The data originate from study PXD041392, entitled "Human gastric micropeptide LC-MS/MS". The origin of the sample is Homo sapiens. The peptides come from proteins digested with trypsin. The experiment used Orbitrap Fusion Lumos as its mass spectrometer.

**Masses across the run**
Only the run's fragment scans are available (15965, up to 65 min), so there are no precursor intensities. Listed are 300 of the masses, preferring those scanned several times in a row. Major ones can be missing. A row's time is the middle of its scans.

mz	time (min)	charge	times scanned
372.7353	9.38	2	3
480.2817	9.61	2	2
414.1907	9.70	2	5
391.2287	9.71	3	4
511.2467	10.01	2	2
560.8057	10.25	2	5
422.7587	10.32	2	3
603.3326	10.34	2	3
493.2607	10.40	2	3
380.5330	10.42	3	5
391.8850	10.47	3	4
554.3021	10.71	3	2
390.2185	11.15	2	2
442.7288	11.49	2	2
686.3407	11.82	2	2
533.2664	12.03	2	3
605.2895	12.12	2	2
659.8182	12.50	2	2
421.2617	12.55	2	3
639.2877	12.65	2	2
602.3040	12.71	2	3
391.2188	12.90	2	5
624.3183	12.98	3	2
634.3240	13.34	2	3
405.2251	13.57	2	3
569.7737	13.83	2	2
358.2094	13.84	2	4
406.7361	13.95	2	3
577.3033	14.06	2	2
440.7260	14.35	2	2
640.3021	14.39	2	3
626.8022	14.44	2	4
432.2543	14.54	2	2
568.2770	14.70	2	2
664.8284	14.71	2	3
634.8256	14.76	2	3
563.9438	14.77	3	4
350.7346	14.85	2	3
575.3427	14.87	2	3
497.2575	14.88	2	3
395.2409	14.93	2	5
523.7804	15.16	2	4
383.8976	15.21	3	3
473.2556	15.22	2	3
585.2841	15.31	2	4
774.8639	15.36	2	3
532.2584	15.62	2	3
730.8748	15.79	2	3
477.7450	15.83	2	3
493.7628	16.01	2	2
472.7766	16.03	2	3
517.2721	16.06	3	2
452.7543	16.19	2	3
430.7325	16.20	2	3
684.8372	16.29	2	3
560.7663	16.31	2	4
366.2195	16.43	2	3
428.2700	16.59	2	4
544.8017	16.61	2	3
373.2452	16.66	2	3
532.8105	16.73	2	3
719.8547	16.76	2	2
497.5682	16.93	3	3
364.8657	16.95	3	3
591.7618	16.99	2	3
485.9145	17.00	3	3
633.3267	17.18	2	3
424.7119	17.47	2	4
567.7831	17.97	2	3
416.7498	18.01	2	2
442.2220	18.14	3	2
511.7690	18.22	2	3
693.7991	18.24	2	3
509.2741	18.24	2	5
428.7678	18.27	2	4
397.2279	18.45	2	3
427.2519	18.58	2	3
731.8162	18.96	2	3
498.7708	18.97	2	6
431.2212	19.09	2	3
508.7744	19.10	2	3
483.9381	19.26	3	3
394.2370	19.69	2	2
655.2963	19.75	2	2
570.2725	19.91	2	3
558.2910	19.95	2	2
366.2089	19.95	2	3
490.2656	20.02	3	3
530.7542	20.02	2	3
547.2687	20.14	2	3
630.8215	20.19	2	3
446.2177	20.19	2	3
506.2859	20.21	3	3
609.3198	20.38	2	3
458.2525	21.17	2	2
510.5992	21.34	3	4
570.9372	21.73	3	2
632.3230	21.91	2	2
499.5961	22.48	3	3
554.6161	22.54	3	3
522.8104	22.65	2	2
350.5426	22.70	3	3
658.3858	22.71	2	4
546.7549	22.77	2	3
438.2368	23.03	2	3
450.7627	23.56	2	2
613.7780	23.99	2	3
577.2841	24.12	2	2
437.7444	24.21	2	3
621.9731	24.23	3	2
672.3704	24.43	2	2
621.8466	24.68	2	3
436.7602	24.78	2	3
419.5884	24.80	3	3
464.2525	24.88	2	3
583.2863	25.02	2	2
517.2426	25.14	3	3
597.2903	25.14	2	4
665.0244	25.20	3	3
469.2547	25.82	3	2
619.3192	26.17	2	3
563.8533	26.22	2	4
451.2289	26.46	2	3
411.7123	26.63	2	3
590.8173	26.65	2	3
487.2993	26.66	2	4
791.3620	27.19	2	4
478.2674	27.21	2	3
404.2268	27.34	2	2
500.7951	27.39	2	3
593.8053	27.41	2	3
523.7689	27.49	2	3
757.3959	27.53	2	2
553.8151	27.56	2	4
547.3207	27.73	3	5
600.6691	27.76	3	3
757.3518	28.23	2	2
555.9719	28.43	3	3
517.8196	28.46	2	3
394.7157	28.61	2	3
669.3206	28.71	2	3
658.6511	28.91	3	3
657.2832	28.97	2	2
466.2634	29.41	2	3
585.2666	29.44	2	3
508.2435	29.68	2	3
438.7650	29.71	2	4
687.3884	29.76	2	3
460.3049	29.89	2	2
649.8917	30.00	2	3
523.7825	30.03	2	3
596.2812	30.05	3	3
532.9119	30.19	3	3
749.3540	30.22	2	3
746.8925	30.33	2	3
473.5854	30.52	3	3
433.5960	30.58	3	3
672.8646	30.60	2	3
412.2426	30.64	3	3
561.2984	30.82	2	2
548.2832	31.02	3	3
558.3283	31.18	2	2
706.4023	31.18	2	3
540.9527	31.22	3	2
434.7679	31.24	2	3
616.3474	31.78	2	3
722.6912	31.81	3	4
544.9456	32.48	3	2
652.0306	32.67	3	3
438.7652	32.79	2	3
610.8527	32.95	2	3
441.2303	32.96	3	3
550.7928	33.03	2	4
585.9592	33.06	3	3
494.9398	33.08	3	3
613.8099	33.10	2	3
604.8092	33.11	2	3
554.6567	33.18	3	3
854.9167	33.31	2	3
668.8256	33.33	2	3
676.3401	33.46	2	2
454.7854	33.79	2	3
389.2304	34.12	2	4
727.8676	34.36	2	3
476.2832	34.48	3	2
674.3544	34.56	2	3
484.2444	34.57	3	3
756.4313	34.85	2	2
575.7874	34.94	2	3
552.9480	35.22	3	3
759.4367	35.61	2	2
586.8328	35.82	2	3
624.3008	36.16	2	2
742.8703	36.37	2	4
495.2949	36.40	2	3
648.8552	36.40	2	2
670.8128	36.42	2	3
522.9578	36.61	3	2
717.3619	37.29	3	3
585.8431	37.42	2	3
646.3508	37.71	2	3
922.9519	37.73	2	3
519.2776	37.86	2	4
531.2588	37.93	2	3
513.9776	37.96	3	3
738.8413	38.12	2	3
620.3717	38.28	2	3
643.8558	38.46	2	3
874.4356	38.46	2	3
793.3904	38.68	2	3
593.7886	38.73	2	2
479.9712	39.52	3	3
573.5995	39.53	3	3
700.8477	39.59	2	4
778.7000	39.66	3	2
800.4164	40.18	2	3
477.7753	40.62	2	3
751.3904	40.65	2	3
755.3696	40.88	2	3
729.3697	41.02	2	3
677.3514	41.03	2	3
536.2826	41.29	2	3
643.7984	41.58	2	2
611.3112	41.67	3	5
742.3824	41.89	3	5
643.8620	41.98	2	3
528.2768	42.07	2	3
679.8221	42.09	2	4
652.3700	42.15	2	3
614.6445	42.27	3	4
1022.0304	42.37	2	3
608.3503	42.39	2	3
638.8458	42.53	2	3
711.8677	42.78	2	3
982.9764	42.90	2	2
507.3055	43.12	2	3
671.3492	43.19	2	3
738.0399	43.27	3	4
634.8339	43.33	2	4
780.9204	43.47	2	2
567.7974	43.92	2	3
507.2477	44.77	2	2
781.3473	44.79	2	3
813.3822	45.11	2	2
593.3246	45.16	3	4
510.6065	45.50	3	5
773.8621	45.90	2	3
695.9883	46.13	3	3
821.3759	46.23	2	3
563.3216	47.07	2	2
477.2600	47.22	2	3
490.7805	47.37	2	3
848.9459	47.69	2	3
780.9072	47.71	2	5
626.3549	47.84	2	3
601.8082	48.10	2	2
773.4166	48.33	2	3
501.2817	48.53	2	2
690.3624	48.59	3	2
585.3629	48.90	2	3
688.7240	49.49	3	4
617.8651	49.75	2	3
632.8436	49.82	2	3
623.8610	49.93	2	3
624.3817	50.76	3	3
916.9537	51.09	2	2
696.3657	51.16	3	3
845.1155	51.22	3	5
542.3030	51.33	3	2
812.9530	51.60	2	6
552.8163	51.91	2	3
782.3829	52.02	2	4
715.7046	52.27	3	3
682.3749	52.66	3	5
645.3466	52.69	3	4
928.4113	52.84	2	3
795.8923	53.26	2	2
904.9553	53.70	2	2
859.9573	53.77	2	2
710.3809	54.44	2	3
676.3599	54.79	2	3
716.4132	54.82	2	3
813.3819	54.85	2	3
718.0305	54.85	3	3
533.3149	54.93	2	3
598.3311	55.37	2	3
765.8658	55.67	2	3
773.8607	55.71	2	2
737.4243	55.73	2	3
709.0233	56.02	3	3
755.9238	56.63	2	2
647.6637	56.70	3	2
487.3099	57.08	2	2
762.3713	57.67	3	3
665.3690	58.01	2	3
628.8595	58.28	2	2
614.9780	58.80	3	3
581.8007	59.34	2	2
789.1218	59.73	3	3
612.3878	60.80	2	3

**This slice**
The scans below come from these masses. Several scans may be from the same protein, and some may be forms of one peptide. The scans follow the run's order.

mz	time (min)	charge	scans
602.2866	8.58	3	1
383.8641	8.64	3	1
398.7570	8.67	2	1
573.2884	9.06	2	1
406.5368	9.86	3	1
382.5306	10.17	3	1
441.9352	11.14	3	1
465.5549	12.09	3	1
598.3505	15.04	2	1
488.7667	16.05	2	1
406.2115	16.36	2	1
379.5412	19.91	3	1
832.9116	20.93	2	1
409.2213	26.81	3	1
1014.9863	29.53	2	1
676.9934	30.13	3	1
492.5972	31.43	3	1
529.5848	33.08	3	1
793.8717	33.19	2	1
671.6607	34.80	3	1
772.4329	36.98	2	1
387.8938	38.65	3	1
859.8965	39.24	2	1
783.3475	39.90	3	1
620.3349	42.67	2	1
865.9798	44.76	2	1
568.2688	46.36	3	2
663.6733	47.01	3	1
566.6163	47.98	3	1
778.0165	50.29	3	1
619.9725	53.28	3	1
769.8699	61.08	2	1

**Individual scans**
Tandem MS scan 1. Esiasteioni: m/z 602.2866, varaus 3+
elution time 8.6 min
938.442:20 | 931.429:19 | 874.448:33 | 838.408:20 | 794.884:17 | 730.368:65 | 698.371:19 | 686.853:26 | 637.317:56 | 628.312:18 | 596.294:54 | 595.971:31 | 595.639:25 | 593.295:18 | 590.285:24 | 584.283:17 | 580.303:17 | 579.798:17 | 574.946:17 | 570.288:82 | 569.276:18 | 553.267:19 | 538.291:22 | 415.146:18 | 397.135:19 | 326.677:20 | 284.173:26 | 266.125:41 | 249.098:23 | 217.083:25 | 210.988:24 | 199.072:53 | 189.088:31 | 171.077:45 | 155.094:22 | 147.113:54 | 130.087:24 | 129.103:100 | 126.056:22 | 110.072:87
Best candidate: ESESVDKVM[Oxidation]DQKEHK - 99%
Protein: Heterogeneous nuclear ribonucleoprotein D0 (HNRNPD, Q14103)
Peak assignments: 110.072 -> imm H | 129.103 -> y1-H2O | 130.087 -> y1-NH3 | 147.113 -> y1 | 189.088 -> a2 | 199.072 -> b2-H2O | 217.083 -> b2 | 284.173 -> y2 | 326.677 -> y5-NH3^2 | 415.146 -> b4-H2O | 579.798 -> y9^2 | 580.303 -> y9^2+i | 628.312 -> y10-H2O^2 | 637.317 -> y10^2 | 686.853 -> y11^2 | 698.371 -> y12-CH4SO^2 | 730.368 -> y12^2 | 794.884 -> y13^2 | 838.408 -> y14^2 | 931.429 -> y7

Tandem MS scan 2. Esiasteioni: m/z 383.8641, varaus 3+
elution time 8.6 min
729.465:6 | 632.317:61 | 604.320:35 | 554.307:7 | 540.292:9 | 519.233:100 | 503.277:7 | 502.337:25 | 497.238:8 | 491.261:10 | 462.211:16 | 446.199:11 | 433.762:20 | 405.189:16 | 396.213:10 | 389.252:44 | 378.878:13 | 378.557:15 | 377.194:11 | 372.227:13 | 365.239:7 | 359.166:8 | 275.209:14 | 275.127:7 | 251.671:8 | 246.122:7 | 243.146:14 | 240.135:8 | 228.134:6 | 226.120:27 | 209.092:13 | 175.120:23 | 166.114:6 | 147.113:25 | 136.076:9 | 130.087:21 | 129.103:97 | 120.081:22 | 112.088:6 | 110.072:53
Best candidate: RSDSFPERR - 85%
Protein: Negative elongation factor E (NELFE, P18615)
Peak assignments: 112.088 -> imm R-NH3 | 120.081 -> imm F | 166.114 -> y2^2 | 175.120 -> y1 | 359.166 -> b3 | 396.213 -> y6^2 | 446.199 -> b4 | 497.238 -> y8^2 | 540.292 -> y4-NH3

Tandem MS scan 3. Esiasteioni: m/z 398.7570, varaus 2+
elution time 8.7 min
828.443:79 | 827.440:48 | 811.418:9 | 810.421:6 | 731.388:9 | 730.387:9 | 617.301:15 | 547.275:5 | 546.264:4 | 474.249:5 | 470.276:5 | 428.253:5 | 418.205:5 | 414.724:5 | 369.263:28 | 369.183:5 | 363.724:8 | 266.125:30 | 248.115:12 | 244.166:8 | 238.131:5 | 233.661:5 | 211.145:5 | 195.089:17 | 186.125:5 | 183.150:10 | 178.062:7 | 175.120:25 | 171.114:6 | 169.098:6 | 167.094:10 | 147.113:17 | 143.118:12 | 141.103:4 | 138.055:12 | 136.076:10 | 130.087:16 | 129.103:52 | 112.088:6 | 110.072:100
Best candidate: RLVPPSK - 90%
Protein: EH domain-containing protein 2 (EHD2, Q9NZN4)
Peak assignments: 112.088 -> imm R-NH3 | 129.103 -> y1-H2O | 130.087 -> y1-NH3 | 147.113 -> y1 | 233.661 -> b4^2 | 369.263 -> b3 | 428.253 -> y4
Probably mixed in: VAGHPLAQNER, 3+, precursor 397.88. Ions: 171.114 -> b2 | 175.120 -> y1 | 418.205 -> y3 | 546.264 -> y4 | 617.301 -> y5 | 730.387 -> y6 | 827.440 -> y7

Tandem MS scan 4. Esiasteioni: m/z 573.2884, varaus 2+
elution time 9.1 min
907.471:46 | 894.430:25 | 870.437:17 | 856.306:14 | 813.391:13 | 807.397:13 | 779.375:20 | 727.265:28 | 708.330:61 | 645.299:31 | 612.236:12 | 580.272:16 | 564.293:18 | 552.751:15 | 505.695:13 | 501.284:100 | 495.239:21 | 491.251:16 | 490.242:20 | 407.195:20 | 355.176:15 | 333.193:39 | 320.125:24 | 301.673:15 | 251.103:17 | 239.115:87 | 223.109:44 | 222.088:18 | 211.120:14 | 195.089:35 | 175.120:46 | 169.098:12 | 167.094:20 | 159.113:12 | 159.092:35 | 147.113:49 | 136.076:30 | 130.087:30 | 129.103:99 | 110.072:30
Best candidate: THKYDPAWK - 90%
Protein: Gastricsin (PGC, P20142)
Peak assignments: 110.072 -> imm H | 129.103 -> y1-H2O | 130.087 -> y1-NH3 | 136.076 -> imm Y | 147.113 -> y1 | 159.092 -> imm W | 169.098 -> internal PA | 211.120 -> a2 | 239.115 -> b2 | 333.193 -> y2 | 355.176 -> internal PAW | 407.195 -> b7^2 | 501.284 -> y4 | 645.299 -> b5 | 779.375 -> y6 | 813.391 -> b7 | 907.471 -> y7
Probably mixed in: SYSVGASGSSSR, 2+, precursor 572.77. Ions: 175.120 -> y1 | 251.103 -> b2 | 580.272 -> y6 | 708.330 -> y8 | 807.397 -> y9 | 894.430 -> y10

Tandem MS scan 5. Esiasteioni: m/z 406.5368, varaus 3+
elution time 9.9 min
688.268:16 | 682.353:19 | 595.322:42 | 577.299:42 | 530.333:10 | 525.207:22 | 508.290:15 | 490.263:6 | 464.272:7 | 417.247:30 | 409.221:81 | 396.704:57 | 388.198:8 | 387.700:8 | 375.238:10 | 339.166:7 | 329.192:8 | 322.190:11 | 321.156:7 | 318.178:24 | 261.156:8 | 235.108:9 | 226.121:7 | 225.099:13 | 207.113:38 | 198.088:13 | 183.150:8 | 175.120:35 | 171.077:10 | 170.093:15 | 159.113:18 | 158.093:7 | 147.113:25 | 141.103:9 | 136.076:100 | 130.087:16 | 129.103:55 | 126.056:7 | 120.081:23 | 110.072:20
Best candidate: SHGQDYLVGNK - 99%
Protein: Glutathione S-transferase A1 (GSTA1, P08263) (or a close relative)
Peak assignments: 110.072 -> imm H | 129.103 -> y1-H2O | 130.087 -> y1-NH3 | 136.076 -> imm Y | 147.113 -> y1 | 225.099 -> b2 | 261.156 -> y2 | 318.178 -> y3 | 417.247 -> y4 | 525.207 -> b5 | 530.333 -> y5 | 688.268 -> b6

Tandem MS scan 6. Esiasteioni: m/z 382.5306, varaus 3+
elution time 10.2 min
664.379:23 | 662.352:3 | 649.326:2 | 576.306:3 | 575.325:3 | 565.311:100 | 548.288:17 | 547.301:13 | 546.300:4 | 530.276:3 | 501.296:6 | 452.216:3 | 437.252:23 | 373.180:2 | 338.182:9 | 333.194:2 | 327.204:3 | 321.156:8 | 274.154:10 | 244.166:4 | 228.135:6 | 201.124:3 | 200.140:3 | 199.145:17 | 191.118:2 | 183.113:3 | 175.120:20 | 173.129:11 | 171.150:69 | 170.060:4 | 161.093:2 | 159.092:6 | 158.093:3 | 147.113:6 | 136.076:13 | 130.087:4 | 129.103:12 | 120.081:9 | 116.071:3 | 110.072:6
Best candidate: THKYDPAWK - 90%
Protein: Gastricsin (PGC, P20142)
Peak assignments: 110.072 -> imm H | 129.103 -> y1-H2O | 130.087 -> y1-NH3 | 136.076 -> imm Y | 147.113 -> y1 | 159.092 -> imm W | 333.194 -> y2 | 530.276 -> b4

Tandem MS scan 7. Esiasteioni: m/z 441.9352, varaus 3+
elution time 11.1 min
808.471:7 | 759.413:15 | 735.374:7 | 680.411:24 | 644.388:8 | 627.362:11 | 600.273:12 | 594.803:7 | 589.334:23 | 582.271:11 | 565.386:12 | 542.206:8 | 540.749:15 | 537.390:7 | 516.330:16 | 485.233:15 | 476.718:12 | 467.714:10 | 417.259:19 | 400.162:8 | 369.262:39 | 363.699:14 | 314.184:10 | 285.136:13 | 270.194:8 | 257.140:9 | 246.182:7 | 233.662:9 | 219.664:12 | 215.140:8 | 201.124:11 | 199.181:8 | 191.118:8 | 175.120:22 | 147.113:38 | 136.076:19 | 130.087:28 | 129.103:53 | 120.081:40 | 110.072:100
Best candidate: LRVPVDQVNRK - 99%
Protein: Potassium-transporting ATPase alpha chain 1 (ATP4A, P20648)
Peak assignments: 129.103 -> y1-H2O | 130.087 -> y1-NH3 | 147.113 -> y1 | 233.662 -> b4^2 | 270.194 -> b2 | 314.184 -> y5-NH3^2 | 369.262 -> b3 | 417.259 -> y3 | 516.330 -> y4 | 537.390 -> a5 | 565.386 -> b5 | 627.362 -> y5-NH3 | 644.388 -> y5 | 680.411 -> b6 | 759.413 -> y6 | 808.471 -> b7

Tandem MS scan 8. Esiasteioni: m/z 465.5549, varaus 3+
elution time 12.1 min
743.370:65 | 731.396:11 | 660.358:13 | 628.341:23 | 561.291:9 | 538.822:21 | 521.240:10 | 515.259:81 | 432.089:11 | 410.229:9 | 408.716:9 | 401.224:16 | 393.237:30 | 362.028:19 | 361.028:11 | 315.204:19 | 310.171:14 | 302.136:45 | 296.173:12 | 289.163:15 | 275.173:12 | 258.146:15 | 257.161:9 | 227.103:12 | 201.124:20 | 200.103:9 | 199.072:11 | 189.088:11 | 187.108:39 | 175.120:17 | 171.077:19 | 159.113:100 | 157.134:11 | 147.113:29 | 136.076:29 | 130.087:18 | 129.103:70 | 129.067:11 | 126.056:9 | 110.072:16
Best candidate: ESESVDKVMDQK - 90%
Protein: Heterogeneous nuclear ribonucleoprotein D0 (HNRNPD, Q14103)
Peak assignments: 129.103 -> y1-H2O | 130.087 -> y1-NH3 | 147.113 -> y1 | 189.088 -> a2 | 199.072 -> b2-H2O | 257.161 -> y2-H2O | 258.146 -> y2-NH3 | 275.173 -> y2 | 521.240 -> y4

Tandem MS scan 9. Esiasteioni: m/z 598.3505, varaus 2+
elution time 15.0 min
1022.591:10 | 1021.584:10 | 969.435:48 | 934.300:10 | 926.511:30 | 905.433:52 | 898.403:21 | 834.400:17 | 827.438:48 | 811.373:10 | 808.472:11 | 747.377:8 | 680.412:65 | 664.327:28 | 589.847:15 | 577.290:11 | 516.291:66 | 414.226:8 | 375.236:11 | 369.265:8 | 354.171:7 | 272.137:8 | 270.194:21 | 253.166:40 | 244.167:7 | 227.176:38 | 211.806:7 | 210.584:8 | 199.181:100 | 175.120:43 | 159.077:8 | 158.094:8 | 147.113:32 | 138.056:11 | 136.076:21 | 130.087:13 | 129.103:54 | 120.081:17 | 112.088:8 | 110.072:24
Relative to scan 7, the neutral mass is about 128.10 Da lighter. The peaks in common include that scan's b2, b3, b6 and b7. Shifted by that mass: scan 7's y5 to 516.291 (y4 here).
Best candidate: LRVPVDQVNR - 99%
Protein: Potassium-transporting ATPase alpha chain 1 (ATP4A, P20648)
Peak assignments: 112.088 -> imm R-NH3 | 158.094 -> y1-NH3 | 175.120 -> y1 | 253.166 -> b2-NH3 | 270.194 -> b2 | 272.137 -> y2-NH3 | 369.265 -> b3 | 414.226 -> y7^2 | 516.291 -> y4 | 680.412 -> b6 | 808.472 -> b7 | 827.438 -> y7 | 926.511 -> y8 | 1021.584 -> b9 | 1022.591 -> b9+i
Probably mixed in: LIASM[Oxidation]SSDSLR, 2+, precursor 598.31. Ions: 227.176 -> b2 | 375.236 -> y3 | 664.327 -> y6 | 898.403 -> y8 | 969.435 -> y9

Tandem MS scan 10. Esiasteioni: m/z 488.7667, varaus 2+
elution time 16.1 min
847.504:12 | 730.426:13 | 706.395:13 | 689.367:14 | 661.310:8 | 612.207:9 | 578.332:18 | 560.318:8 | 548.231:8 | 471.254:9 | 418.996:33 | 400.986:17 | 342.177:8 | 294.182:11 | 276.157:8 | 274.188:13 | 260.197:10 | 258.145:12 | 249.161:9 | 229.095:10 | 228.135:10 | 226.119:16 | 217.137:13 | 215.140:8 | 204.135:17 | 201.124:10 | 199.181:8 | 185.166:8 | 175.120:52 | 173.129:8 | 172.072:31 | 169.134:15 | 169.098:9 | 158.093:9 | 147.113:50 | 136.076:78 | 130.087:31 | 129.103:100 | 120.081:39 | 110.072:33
Best candidate: GNVQGNLFK - 99%
Protein: Pleckstrin-2 (PLEK2, Q9NYT0)
Peak assignments: 120.081 -> imm F | 129.103 -> y1-H2O | 130.087 -> y1-NH3 | 147.113 -> y1 | 172.072 -> b2 | 294.182 -> y2 | 342.177 -> internal NVQ | 578.332 -> y5 | 689.367 -> y6-NH3 | 706.395 -> y6

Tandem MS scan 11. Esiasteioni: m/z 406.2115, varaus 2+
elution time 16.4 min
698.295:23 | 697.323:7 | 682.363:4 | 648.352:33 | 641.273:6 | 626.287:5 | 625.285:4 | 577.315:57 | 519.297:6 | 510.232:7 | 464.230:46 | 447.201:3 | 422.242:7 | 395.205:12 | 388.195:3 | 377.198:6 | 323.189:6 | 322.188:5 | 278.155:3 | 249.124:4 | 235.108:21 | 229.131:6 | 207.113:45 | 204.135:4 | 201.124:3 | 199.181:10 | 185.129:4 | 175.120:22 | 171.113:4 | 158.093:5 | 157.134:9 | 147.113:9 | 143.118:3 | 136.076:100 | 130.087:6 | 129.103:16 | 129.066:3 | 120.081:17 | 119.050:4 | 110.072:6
Best candidate: YAISMAR - 99%
Protein: Plastin-2 (LCP1, P13796)
Peak assignments: 136.076 -> imm Y | 157.134 -> internal AI-CO | 158.093 -> y1-NH3 | 175.120 -> y1 | 185.129 -> internal AI | 201.124 -> internal IS | 207.113 -> a2 | 229.131 -> y2-NH3 | 235.108 -> b2 | 377.198 -> y3 | 447.201 -> y4-NH3 | 464.230 -> y4 | 577.315 -> y5 | 648.352 -> y6
Probably mixed in: LGMDGYR, 2+, precursor 406.19. Ions: 171.113 -> b2 | 395.205 -> y3 | 510.232 -> y4 | 641.273 -> y5 | 698.295 -> y6

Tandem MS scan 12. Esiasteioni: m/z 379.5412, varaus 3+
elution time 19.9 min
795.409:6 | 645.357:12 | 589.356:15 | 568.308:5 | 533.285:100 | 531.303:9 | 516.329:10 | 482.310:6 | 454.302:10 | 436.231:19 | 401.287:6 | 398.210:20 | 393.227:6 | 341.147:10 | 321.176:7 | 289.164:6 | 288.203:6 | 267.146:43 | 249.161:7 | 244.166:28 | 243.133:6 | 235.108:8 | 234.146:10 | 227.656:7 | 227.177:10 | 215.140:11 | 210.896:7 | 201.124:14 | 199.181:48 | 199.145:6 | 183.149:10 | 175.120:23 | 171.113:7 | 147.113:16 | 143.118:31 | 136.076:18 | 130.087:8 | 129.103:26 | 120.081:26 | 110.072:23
Best candidate: IDLPGHESLR - 65%
Protein: Signal recognition particle receptor subunit beta (SRPRB, Q9Y5M8), if the peptide is right
Peak assignments: 110.072 -> imm H | 175.120 -> y1 | 201.124 -> a2 | 288.203 -> y2 | 321.176 -> y5^2 | 398.210 -> y7^2 | 795.409 -> y7

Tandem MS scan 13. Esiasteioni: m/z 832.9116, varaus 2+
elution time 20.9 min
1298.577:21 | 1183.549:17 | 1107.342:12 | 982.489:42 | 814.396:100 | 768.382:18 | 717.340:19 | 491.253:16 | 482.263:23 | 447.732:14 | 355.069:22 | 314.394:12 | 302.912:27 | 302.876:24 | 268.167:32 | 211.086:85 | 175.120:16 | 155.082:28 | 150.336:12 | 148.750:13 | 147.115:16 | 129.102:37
Best candidate: PGLVDSNPAPPESQEK - 99%
Protein: Cytochrome c oxidase copper chaperone (COX17, Q14061)
Peak assignments: 129.102 -> y1-H2O | 147.115 -> y1 | 155.082 -> b2 | 268.167 -> b3 | 482.263 -> b5 | 491.253 -> y4 | 717.340 -> y6 | 814.396 -> y7 | 982.489 -> y9 | 1183.549 -> y11 | 1298.577 -> y12

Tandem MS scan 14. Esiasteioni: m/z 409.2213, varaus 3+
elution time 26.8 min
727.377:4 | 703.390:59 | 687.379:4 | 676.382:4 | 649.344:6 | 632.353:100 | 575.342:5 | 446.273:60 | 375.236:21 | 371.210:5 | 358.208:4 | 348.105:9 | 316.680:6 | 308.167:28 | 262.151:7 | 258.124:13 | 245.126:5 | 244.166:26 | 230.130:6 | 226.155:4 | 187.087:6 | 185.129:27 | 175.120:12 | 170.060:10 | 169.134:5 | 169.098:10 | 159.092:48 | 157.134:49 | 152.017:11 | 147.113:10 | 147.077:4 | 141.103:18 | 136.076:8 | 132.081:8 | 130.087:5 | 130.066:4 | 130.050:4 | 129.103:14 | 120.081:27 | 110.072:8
Best candidate: PVGPENGVELSK - 30%
Protein: Signal recognition particle receptor subunit alpha (SRPRA, P08240), if the peptide is right
Peak assignments: 129.103 -> y1-H2O | 130.087 -> y1-NH3 | 147.113 -> y1 | 169.134 -> a2 | 226.155 -> a3 | 230.130 -> y4-NH3^2 | 308.167 -> y6-NH3^2 | 316.680 -> y6^2 | 575.342 -> y5 | 632.353 -> y6

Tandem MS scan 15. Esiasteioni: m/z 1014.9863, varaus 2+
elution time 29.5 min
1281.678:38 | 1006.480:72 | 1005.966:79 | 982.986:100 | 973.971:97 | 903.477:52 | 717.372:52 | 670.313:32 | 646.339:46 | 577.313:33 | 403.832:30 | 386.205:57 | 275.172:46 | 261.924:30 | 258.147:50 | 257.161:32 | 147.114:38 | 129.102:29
Best candidate: EM[Oxidation]EINDHQLSVAELEQK - 90%
Protein: Potassium-transporting ATPase alpha chain 1 (ATP4A, P20648)
Peak assignments: 129.102 -> y1-H2O | 147.114 -> y1 | 257.161 -> y2-H2O | 258.147 -> y2-NH3 | 275.172 -> y2 | 386.205 -> y3-H2O | 646.339 -> y5 | 717.372 -> y6 | 903.477 -> y8 | 982.986 -> precursor-CH4SO^2 | 1005.966 -> precursor-H2O^2 | 1006.480 -> precursor-NH3^2 | 1281.678 -> y11

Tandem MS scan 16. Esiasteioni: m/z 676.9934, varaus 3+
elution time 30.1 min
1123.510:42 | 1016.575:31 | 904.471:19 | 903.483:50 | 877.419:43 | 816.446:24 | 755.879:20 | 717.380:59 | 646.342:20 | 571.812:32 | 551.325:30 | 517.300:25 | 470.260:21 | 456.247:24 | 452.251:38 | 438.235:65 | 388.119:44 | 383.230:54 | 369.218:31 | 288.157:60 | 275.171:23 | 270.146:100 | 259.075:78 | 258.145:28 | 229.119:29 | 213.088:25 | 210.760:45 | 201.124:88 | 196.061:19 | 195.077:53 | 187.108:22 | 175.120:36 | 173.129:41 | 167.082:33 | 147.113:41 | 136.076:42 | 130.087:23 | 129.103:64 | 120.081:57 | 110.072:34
Same neutral mass as scan 15, in a different charge state. Recurring here: scan 15's y1, y2, y5, y6 and y8.
Best candidate: EM[Oxidation]EINDHQLSVAELEQK - 99%
Protein: Potassium-transporting ATPase alpha chain 1 (ATP4A, P20648)
Peak assignments: 110.072 -> imm H | 129.103 -> y1-H2O | 130.087 -> y1-NH3 | 147.113 -> y1 | 213.088 -> b2-CH4SO | 258.145 -> y2-NH3 | 259.075 -> b2-H2O | 275.171 -> y2 | 388.119 -> b3-H2O | 452.251 -> y8^2 | 517.300 -> y4 | 646.342 -> y5 | 717.380 -> y6 | 755.879 -> y13^2 | 816.446 -> y7 | 903.483 -> y8 | 1016.575 -> y9

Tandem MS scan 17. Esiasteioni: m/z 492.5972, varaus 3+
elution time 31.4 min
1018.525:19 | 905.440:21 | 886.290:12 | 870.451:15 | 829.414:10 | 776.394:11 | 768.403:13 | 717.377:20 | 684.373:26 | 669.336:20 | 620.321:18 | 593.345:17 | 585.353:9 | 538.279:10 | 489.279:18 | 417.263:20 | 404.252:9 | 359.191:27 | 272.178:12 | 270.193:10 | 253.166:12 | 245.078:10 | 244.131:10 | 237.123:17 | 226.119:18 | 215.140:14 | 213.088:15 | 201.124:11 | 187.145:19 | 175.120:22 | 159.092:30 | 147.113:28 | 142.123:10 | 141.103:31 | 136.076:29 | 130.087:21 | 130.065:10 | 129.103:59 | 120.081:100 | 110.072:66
Best candidate: LTGSVLEDAWKEK - 99%
Protein: Polyadenylate-binding protein-interacting protein 1 (PAIP1, Q9H074)
Peak assignments: 129.103 -> y1-H2O | 130.087 -> y1-NH3 | 147.113 -> y1 | 159.092 -> imm W | 187.145 -> a2 | 215.140 -> b2 | 226.119 -> internal GSV-H2O | 244.131 -> internal GSV | 359.191 -> b4 | 404.252 -> y3 | 776.394 -> y6 | 905.440 -> y7 | 1018.525 -> y8

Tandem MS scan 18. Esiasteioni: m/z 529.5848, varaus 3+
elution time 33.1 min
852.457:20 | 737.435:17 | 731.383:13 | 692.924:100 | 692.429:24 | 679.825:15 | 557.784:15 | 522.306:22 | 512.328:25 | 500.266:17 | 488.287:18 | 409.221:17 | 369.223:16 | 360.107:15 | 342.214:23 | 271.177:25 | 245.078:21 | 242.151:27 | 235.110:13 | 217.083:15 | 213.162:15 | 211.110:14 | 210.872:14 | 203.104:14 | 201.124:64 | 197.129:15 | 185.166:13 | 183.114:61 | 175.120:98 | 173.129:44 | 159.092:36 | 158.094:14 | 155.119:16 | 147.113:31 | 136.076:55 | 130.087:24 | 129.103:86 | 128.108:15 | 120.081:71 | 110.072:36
Best candidate: EVDEDFDSKLSFR - 99%
Protein: EF-hand domain-containing protein D2 (EFHD2, Q96C19)
Peak assignments: 120.081 -> imm F | 158.094 -> y1-NH3 | 175.120 -> y1 | 201.124 -> a2 | 211.110 -> b2-H2O | 360.107 -> internal DED | 369.223 -> y6^2 | 409.221 -> y3 | 500.266 -> y8^2 | 522.306 -> y4 | 557.784 -> y9^2 | 679.825 -> y11^2 | 737.435 -> y6 | 852.457 -> y7

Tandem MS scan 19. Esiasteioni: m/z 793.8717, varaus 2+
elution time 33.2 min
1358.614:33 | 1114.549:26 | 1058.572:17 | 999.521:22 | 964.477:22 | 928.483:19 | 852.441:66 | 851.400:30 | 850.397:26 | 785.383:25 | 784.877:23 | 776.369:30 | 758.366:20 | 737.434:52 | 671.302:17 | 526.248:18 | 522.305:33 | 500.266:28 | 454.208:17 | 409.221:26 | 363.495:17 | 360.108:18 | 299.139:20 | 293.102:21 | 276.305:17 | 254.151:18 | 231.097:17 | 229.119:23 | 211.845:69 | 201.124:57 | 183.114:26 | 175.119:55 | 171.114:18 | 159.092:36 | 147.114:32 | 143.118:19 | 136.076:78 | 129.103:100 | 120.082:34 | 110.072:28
Same neutral mass as scan 18, at another charge and at about the same time. Recurring here: that scan's y1, y3, y4, y6, y7 and y8^2.
Best candidate: EVDEDFDSKLSFR - 99%
Protein: EF-hand domain-containing protein D2 (EFHD2, Q96C19)
Peak assignments: 120.082 -> imm F | 175.119 -> y1 | 201.124 -> a2 | 229.119 -> b2 | 409.221 -> y3 | 500.266 -> y8^2 | 522.305 -> y4 | 671.302 -> y11-NH3^2 | 737.434 -> y6 | 784.877 -> precursor-H2O^2 | 785.383 -> precursor-H2O^2+i | 852.441 -> y7 | 999.521 -> y8 | 1114.549 -> y9 | 1358.614 -> y11

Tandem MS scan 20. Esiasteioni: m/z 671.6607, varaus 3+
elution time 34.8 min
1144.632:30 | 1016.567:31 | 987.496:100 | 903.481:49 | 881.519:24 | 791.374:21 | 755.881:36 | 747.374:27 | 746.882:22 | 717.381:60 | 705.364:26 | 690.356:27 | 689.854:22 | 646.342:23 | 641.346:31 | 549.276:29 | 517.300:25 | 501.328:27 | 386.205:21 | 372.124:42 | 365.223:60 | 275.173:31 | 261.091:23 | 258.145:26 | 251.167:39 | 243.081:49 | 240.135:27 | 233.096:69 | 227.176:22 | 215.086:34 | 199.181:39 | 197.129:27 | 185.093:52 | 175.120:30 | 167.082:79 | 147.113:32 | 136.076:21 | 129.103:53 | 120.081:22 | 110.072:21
Relative to scan 15, the neutral mass is about 16.00 Da lighter. Shared peaks include that scan's y1, y2, y5, y6 and y8.
Best candidate: EMEINDHQLSVAELEQK - 99%
Protein: Potassium-transporting ATPase alpha chain 1 (ATP4A, P20648)
Peak assignments: 110.072 -> imm H | 129.103 -> y1-H2O | 147.113 -> y1 | 233.096 -> a2 | 243.081 -> b2-H2O | 258.145 -> y2-NH3 | 261.091 -> b2 | 275.173 -> y2 | 372.124 -> b3-H2O | 386.205 -> y3-H2O | 517.300 -> y4 | 641.346 -> y11^2 | 646.342 -> y5 | 689.854 -> y12-H2O^2 | 690.356 -> y12-H2O^2+i | 717.381 -> y6 | 746.882 -> y13-H2O^2 | 747.374 -> y13-NH3^2 | 755.881 -> y13^2 | 903.481 -> y8 | 1016.567 -> y9 | 1144.632 -> y10

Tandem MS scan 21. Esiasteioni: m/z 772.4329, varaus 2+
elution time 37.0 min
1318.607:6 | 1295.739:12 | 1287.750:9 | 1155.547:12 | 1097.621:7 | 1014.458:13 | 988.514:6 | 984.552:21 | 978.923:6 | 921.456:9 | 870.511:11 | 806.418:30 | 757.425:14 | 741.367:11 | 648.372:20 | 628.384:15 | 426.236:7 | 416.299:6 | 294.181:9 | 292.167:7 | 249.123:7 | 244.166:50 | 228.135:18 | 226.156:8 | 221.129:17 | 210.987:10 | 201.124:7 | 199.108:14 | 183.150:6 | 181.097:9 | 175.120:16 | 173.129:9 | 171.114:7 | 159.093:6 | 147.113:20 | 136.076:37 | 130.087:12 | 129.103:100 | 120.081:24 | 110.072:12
Best candidate: TFPTINIEPDIKR - 99%
Protein: Glutathione peroxidase 2 (GPX2, P18283)
Peak assignments: 120.081 -> imm F | 175.120 -> y1 | 221.129 -> a2 | 249.123 -> b2 | 416.299 -> y3 | 426.236 -> internal PTIN | 628.384 -> y5 | 648.372 -> y11^2 | 757.425 -> y6 | 870.511 -> y7 | 984.552 -> y8 | 1097.621 -> y9 | 1295.739 -> y11
Probably mixed in: GAVYSFDPVGSYQR, 2+, precursor 773.37. Ions: 228.135 -> b3 | 806.418 -> y7 | 1155.547 -> y10 | 1318.607 -> y11

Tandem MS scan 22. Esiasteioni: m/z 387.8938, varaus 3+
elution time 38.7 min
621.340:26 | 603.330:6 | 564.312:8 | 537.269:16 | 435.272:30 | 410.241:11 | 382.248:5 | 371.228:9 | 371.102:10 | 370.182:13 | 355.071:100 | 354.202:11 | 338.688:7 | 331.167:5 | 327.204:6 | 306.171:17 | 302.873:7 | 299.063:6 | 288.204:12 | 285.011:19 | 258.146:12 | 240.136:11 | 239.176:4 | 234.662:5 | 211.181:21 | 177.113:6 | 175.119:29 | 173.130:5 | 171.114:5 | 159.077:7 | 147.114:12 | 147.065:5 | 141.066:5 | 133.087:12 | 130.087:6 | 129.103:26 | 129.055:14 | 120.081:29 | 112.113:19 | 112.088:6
Best candidate: EKGLLGEFLR - 99%
Protein: Gastricsin (PGC, P20142)
Peak assignments: 112.088 -> imm R-NH3 | 120.081 -> imm F | 175.119 -> y1 | 240.136 -> b2-H2O | 258.146 -> b2 | 288.204 -> y2 | 410.241 -> b4-H2O | 435.272 -> y3 | 564.312 -> y4 | 603.330 -> y5-H2O | 621.340 -> y5

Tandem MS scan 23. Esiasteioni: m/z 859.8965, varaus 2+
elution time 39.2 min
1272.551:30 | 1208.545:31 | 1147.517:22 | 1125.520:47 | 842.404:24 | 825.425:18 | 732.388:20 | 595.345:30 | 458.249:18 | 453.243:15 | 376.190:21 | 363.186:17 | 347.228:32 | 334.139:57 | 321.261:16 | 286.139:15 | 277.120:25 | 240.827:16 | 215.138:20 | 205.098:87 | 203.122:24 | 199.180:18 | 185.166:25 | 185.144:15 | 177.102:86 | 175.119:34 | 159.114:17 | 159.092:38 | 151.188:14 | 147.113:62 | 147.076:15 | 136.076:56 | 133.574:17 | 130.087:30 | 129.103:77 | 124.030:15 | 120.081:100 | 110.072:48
Best candidate: GFELM[Oxidation]DDYHFTSIK - 99%
Protein: Myeloid cell nuclear differentiation antigen (MNDA, P41218)
Peak assignments: 110.072 -> imm H | 120.081 -> imm F | 129.103 -> y1-H2O | 130.087 -> y1-NH3 | 136.076 -> imm Y | 147.113 -> y1 | 177.102 -> a2 | 205.098 -> b2 | 277.120 -> internal FE | 334.139 -> b3 | 347.228 -> y3 | 595.345 -> y5 | 1125.520 -> y9 | 1272.551 -> y10

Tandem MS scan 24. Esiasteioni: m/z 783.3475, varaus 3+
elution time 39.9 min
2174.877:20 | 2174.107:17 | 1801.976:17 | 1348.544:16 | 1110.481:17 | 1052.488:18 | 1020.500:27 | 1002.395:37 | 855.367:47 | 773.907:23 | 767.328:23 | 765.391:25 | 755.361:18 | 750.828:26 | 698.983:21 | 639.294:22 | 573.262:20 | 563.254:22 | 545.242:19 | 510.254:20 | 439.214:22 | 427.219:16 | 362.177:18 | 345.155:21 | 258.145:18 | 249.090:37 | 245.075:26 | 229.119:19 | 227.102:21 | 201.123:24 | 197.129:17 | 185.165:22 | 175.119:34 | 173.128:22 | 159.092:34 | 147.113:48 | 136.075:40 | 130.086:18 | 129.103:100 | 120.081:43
Best candidate: M[Oxidation]TLSNPSELDELM[Oxidation]SEEAYEK - 90%
Protein: Glycine cleavage system H protein, mitochondrial (GCSH, P23434)
Peak assignments: 129.103 -> y1-H2O | 130.086 -> y1-NH3 | 136.075 -> imm Y | 147.113 -> y1 | 249.090 -> b2 | 258.145 -> y2-H2O | 362.177 -> b3 | 427.219 -> internal PSEL | 439.214 -> y3 | 510.254 -> y4 | 545.242 -> b5-H2O | 563.254 -> b5 | 639.294 -> y5 | 855.367 -> y7 | 1002.395 -> y8

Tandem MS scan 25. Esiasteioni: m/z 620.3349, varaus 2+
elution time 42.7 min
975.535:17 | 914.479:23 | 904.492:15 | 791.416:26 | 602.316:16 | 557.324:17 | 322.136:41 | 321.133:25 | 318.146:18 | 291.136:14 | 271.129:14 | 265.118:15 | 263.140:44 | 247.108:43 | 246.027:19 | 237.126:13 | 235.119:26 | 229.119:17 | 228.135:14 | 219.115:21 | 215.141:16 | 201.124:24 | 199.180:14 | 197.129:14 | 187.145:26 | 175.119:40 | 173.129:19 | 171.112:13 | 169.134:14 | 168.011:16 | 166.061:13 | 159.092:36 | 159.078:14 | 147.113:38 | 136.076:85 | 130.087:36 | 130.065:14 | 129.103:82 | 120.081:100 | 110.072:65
Best candidate: YTAIAYWVPR - 99%
Protein: HLA class II histocompatibility antigen, DM alpha chain (HLA-DMA, P28067)
Peak assignments: 136.076 -> imm Y | 159.092 -> imm W | 175.119 -> y1 | 237.126 -> a2 | 247.108 -> b2-H2O | 265.118 -> b2 | 318.146 -> b3-H2O | 557.324 -> y4 | 791.416 -> y6 | 904.492 -> y7 | 975.535 -> y8

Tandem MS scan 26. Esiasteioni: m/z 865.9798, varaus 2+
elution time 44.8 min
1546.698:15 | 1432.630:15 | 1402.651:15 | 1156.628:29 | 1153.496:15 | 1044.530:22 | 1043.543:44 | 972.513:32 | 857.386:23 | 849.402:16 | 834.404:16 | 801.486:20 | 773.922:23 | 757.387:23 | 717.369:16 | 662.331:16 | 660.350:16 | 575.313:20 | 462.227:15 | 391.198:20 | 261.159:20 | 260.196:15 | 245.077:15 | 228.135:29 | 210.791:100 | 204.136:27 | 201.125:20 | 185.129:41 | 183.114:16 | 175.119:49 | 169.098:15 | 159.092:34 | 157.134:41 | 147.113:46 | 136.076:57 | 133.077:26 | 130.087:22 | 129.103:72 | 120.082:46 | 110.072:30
Best candidate: AILNYIASKYNLYGK - 99%
Protein: Glutathione S-transferase A1 (GSTA1, P08263) (or a close relative)
Peak assignments: 129.103 -> y1-H2O | 130.087 -> y1-NH3 | 136.076 -> imm Y | 147.113 -> y1 | 157.134 -> a2 | 185.129 -> b2 | 204.136 -> y2 | 391.198 -> internal LNY | 575.313 -> b5 | 660.350 -> y11^2 | 717.369 -> y12^2 | 757.387 -> y6 | 773.922 -> y13^2 | 972.513 -> y8 | 1043.543 -> y9 | 1156.628 -> y10

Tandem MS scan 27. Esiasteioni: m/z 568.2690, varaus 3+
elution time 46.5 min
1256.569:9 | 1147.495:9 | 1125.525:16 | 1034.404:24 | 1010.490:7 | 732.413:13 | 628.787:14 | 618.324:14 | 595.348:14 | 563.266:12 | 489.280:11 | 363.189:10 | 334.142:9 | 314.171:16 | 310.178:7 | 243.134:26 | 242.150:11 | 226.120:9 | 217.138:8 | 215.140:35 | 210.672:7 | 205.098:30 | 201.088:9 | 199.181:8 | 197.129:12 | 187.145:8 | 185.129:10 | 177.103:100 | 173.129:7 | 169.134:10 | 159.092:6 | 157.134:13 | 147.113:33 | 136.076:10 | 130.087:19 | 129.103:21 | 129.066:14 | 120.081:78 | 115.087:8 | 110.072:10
Relative to scan 23, this peptide measures about 15.99 Da lighter. Shared peaks include scan 23's b2, b3, y1, y5 and y9. Moved by the same mass: that scan's y10 to 1256.569.
Best candidate: GFELMDDYHFTSIK - 99%
Protein: Myeloid cell nuclear differentiation antigen (MNDA, P41218)
Peak assignments: 110.072 -> imm H | 120.081 -> imm F | 129.103 -> y1-H2O | 130.087 -> y1-NH3 | 136.076 -> imm Y | 147.113 -> y1 | 177.103 -> a2 | 205.098 -> b2 | 215.140 -> internal EL-CO | 243.134 -> internal EL | 334.142 -> b3 | 563.266 -> y9^2 | 595.348 -> y5 | 628.787 -> y10^2 | 732.413 -> y6 | 1010.490 -> y8 | 1125.525 -> y9 | 1256.569 -> y10

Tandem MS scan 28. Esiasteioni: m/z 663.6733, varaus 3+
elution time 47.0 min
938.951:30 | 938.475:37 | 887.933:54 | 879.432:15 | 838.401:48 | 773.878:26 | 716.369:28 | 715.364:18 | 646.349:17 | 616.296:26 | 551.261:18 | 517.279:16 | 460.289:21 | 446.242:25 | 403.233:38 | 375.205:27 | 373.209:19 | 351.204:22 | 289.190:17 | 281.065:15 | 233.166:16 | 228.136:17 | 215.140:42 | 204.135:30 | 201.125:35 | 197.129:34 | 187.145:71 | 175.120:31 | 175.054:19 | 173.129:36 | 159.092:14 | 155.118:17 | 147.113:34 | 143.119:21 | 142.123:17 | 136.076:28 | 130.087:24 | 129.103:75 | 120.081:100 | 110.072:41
Best candidate: LTVEDLEKERDFYFGK - 99%
Protein: Microtubule-associated protein RP/EB family member 1 (MAPRE1, Q15691)
Peak assignments: 120.081 -> imm F | 129.103 -> y1-H2O | 130.087 -> y1-NH3 | 136.076 -> imm Y | 147.113 -> y1 | 173.129 -> internal TV-CO | 187.145 -> a2 | 197.129 -> b2-H2O | 201.125 -> internal TV | 204.135 -> y2 | 215.140 -> b2 | 351.204 -> y3 | 716.369 -> y11^2 | 773.878 -> y12^2 | 838.401 -> y13^2 | 879.432 -> y14-NH3^2 | 887.933 -> y14^2

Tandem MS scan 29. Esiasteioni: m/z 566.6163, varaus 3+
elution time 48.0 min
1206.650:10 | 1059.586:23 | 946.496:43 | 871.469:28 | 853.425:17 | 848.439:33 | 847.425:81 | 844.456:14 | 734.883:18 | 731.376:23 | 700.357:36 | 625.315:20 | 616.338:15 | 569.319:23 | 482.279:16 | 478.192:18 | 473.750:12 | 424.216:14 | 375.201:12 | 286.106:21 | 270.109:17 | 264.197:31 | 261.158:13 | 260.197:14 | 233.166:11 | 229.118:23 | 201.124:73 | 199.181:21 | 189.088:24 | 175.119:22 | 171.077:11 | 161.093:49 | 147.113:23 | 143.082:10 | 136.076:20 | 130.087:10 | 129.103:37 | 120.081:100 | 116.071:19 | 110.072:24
Best candidate: TSDSTFLVFMSHGIR - 99%
Protein: Caspase-1 (CASP1, P29466)
Peak assignments: 110.072 -> imm H | 120.081 -> imm F | 161.093 -> a2 | 171.077 -> b2-H2O | 175.119 -> y1 | 189.088 -> b2 | 233.166 -> internal FL-CO | 261.158 -> internal FL | 286.106 -> b3-H2O | 424.216 -> y7^2 | 473.750 -> y8^2 | 482.279 -> y4 | 569.319 -> y5 | 700.357 -> y6 | 847.425 -> y7 | 946.496 -> y8 | 1059.586 -> y9 | 1206.650 -> y10

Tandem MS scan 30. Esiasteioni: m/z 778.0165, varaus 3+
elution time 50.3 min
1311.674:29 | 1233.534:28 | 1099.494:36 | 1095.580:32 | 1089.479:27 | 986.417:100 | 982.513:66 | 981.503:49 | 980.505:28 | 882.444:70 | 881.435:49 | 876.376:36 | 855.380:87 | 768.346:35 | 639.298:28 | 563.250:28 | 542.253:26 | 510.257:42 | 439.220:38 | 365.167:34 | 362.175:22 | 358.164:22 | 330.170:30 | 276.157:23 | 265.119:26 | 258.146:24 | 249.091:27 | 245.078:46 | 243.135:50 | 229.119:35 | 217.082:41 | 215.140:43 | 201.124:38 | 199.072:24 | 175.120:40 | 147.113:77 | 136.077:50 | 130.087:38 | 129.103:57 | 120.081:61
Relative to scan 24, this peptide measures about 15.99 Da lighter. Recurring here: scan 24's b2, b3, b5, y1, y3, y4, y5 and y7. Moved by the same mass: scan 24's y8 to 986.417.
Best candidate: M[Oxidation]TLSNPSELDELMSEEAYEK - 99%
Protein: Glycine cleavage system H protein, mitochondrial (GCSH, P23434)
Peak assignments: 129.103 -> y1-H2O | 130.087 -> y1-NH3 | 136.077 -> imm Y | 147.113 -> y1 | 199.072 -> internal SE-H2O | 201.124 -> internal LS | 215.140 -> internal TL | 217.082 -> internal SE | 229.119 -> internal LD | 243.135 -> internal EL | 245.078 -> internal DE | 249.091 -> b2 | 258.146 -> y2-H2O | 276.157 -> y2 | 330.170 -> internal SEL | 358.164 -> internal ELD | 362.175 -> b3 | 439.220 -> y3 | 510.257 -> y4 | 563.250 -> b5 | 639.298 -> y5 | 768.346 -> y6 | 855.380 -> y7 | 876.376 -> b8 | 986.417 -> y8 | 1099.494 -> y9 | 1233.534 -> b11

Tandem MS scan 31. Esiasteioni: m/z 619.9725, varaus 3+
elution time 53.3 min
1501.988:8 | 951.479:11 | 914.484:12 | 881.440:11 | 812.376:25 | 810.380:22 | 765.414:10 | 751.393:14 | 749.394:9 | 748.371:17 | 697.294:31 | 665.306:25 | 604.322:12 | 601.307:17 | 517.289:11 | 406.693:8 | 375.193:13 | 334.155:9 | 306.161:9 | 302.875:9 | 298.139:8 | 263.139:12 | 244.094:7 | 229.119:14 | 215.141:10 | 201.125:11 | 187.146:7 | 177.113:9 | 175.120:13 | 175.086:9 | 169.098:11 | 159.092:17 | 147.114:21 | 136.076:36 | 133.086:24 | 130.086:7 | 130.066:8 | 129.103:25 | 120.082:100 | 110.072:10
Best candidate: YRDFDIPAEFSGVWR - 99%
Protein: Chloride intracellular channel protein 2 (CLIC2, O15247)
Peak assignments: 120.082 -> imm F | 136.076 -> imm Y | 159.092 -> imm W | 169.098 -> internal PA | 175.120 -> y1 | 201.125 -> internal DI-CO | 229.119 -> internal DI | 298.139 -> internal PAE | 517.289 -> y4 | 604.322 -> y5 | 697.294 -> b5 | 751.393 -> y6 | 810.380 -> b6 | 951.479 -> y8

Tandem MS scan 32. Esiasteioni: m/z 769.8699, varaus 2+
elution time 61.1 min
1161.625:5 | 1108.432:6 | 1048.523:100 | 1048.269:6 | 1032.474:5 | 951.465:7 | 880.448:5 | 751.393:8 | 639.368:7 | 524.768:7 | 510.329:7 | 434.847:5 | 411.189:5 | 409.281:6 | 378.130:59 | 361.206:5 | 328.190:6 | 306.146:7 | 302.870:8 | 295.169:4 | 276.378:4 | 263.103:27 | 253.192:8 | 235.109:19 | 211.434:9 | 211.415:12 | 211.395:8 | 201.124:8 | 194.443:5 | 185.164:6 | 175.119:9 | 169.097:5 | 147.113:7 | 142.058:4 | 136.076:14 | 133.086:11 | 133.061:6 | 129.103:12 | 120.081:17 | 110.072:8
Against scan 31, this peptide measures about 319.17 Da lighter. Recurring here: scan 31's y1, y6 and y8. Shifted by that mass: scan 31's b5 to 378.130 (b3 here).
Best candidate: DFDIPAEFSGVWR - 99%
Protein: Chloride intracellular channel protein 2 (CLIC2, O15247)
Peak assignments: 120.081 -> imm F | 169.097 -> internal PA | 175.119 -> y1 | 235.109 -> a2 | 263.103 -> b2 | 378.130 -> b3 | 524.768 -> y9^2 | 751.393 -> y6 | 880.448 -> y7 | 951.465 -> y8 | 1048.523 -> y9 | 1161.625 -> y10

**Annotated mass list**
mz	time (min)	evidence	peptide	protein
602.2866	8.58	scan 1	ESESVDKVM[Oxidation]DQKEHK	HNRNPD
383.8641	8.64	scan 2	RSDSFPERR	NELFE
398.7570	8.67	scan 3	RLVPPSK	EHD2
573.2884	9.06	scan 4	THKYDPAWK	PGC
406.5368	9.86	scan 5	SHGQDYLVGNK	GSTA1 (or a close relative)
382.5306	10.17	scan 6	THKYDPAWK	PGC
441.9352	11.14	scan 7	LRVPVDQVNRK	ATP4A
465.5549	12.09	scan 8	ESESVDKVMDQK	HNRNPD
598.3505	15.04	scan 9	LRVPVDQVNR	ATP4A
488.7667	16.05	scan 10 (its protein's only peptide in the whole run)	GNVQGNLFK	PLEK2 (rests on one peptide)
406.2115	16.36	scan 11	YAISMAR	LCP1
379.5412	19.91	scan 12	IDLPGHESLR (uncertain)	SRPRB, if the peptide is right
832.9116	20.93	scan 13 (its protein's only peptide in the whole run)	PGLVDSNPAPPESQEK	COX17 (rests on one peptide)
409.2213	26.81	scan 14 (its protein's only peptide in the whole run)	PVGPENGVELSK (only a guess)	SRPRA, if the peptide is right (rests on one peptide)
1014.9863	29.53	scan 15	EM[Oxidation]EINDHQLSVAELEQK	ATP4A
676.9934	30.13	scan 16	EM[Oxidation]EINDHQLSVAELEQK	ATP4A
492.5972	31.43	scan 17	LTGSVLEDAWKEK	PAIP1
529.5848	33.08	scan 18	EVDEDFDSKLSFR	EFHD2
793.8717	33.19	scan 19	EVDEDFDSKLSFR	EFHD2
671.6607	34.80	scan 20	EMEINDHQLSVAELEQK	ATP4A
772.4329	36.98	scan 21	TFPTINIEPDIKR	GPX2
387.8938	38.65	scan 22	EKGLLGEFLR	PGC
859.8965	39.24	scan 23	GFELM[Oxidation]DDYHFTSIK	MNDA
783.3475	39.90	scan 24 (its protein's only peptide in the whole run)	M[Oxidation]TLSNPSELDELM[Oxidation]SEEAYEK	GCSH (rests on one peptide)
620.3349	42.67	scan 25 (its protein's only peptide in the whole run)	YTAIAYWVPR	HLA-DMA (rests on one peptide)
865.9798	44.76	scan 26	AILNYIASKYNLYGK	GSTA1 (or a close relative)
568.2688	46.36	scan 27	GFELMDDYHFTSIK	MNDA
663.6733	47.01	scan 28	LTVEDLEKERDFYFGK	MAPRE1
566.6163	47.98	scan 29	TSDSTFLVFMSHGIR	CASP1
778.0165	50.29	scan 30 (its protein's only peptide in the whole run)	M[Oxidation]TLSNPSELDELMSEEAYEK	GCSH (rests on one peptide)
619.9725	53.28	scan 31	YRDFDIPAEFSGVWR	CLIC2
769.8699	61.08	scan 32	DFDIPAEFSGVWR	CLIC2

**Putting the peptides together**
- Scans 1 and 8: 2 peptides of Heterogeneous nuclear ribonucleoprotein D0 (HNRNPD, Q14103). These scans cover residues 147-161 of its 355 residues.
- Scans 4, 6 and 22: 2 peptides of Gastricsin (PGC, P20142). These scans cover residues 35-53 of its 388 residues.
- Scans 5 and 26: 2 peptides of Glutathione S-transferase A1 (GSTA1, P08263). These scans cover residues 70-84 and 142-152 of its 222 residues. Each could also come from a close relative.
- Scans 7, 9, 15, 16 and 20: 3 peptides of Potassium-transporting ATPase alpha chain 1 (ATP4A, P20648). These scans cover residues 49-65 and 659-669 of its 1035 residues.
- Scans 31 and 32: 2 peptides of Chloride intracellular channel protein 2 (CLIC2, O15247). These scans cover residues 200-214 of its 247 residues.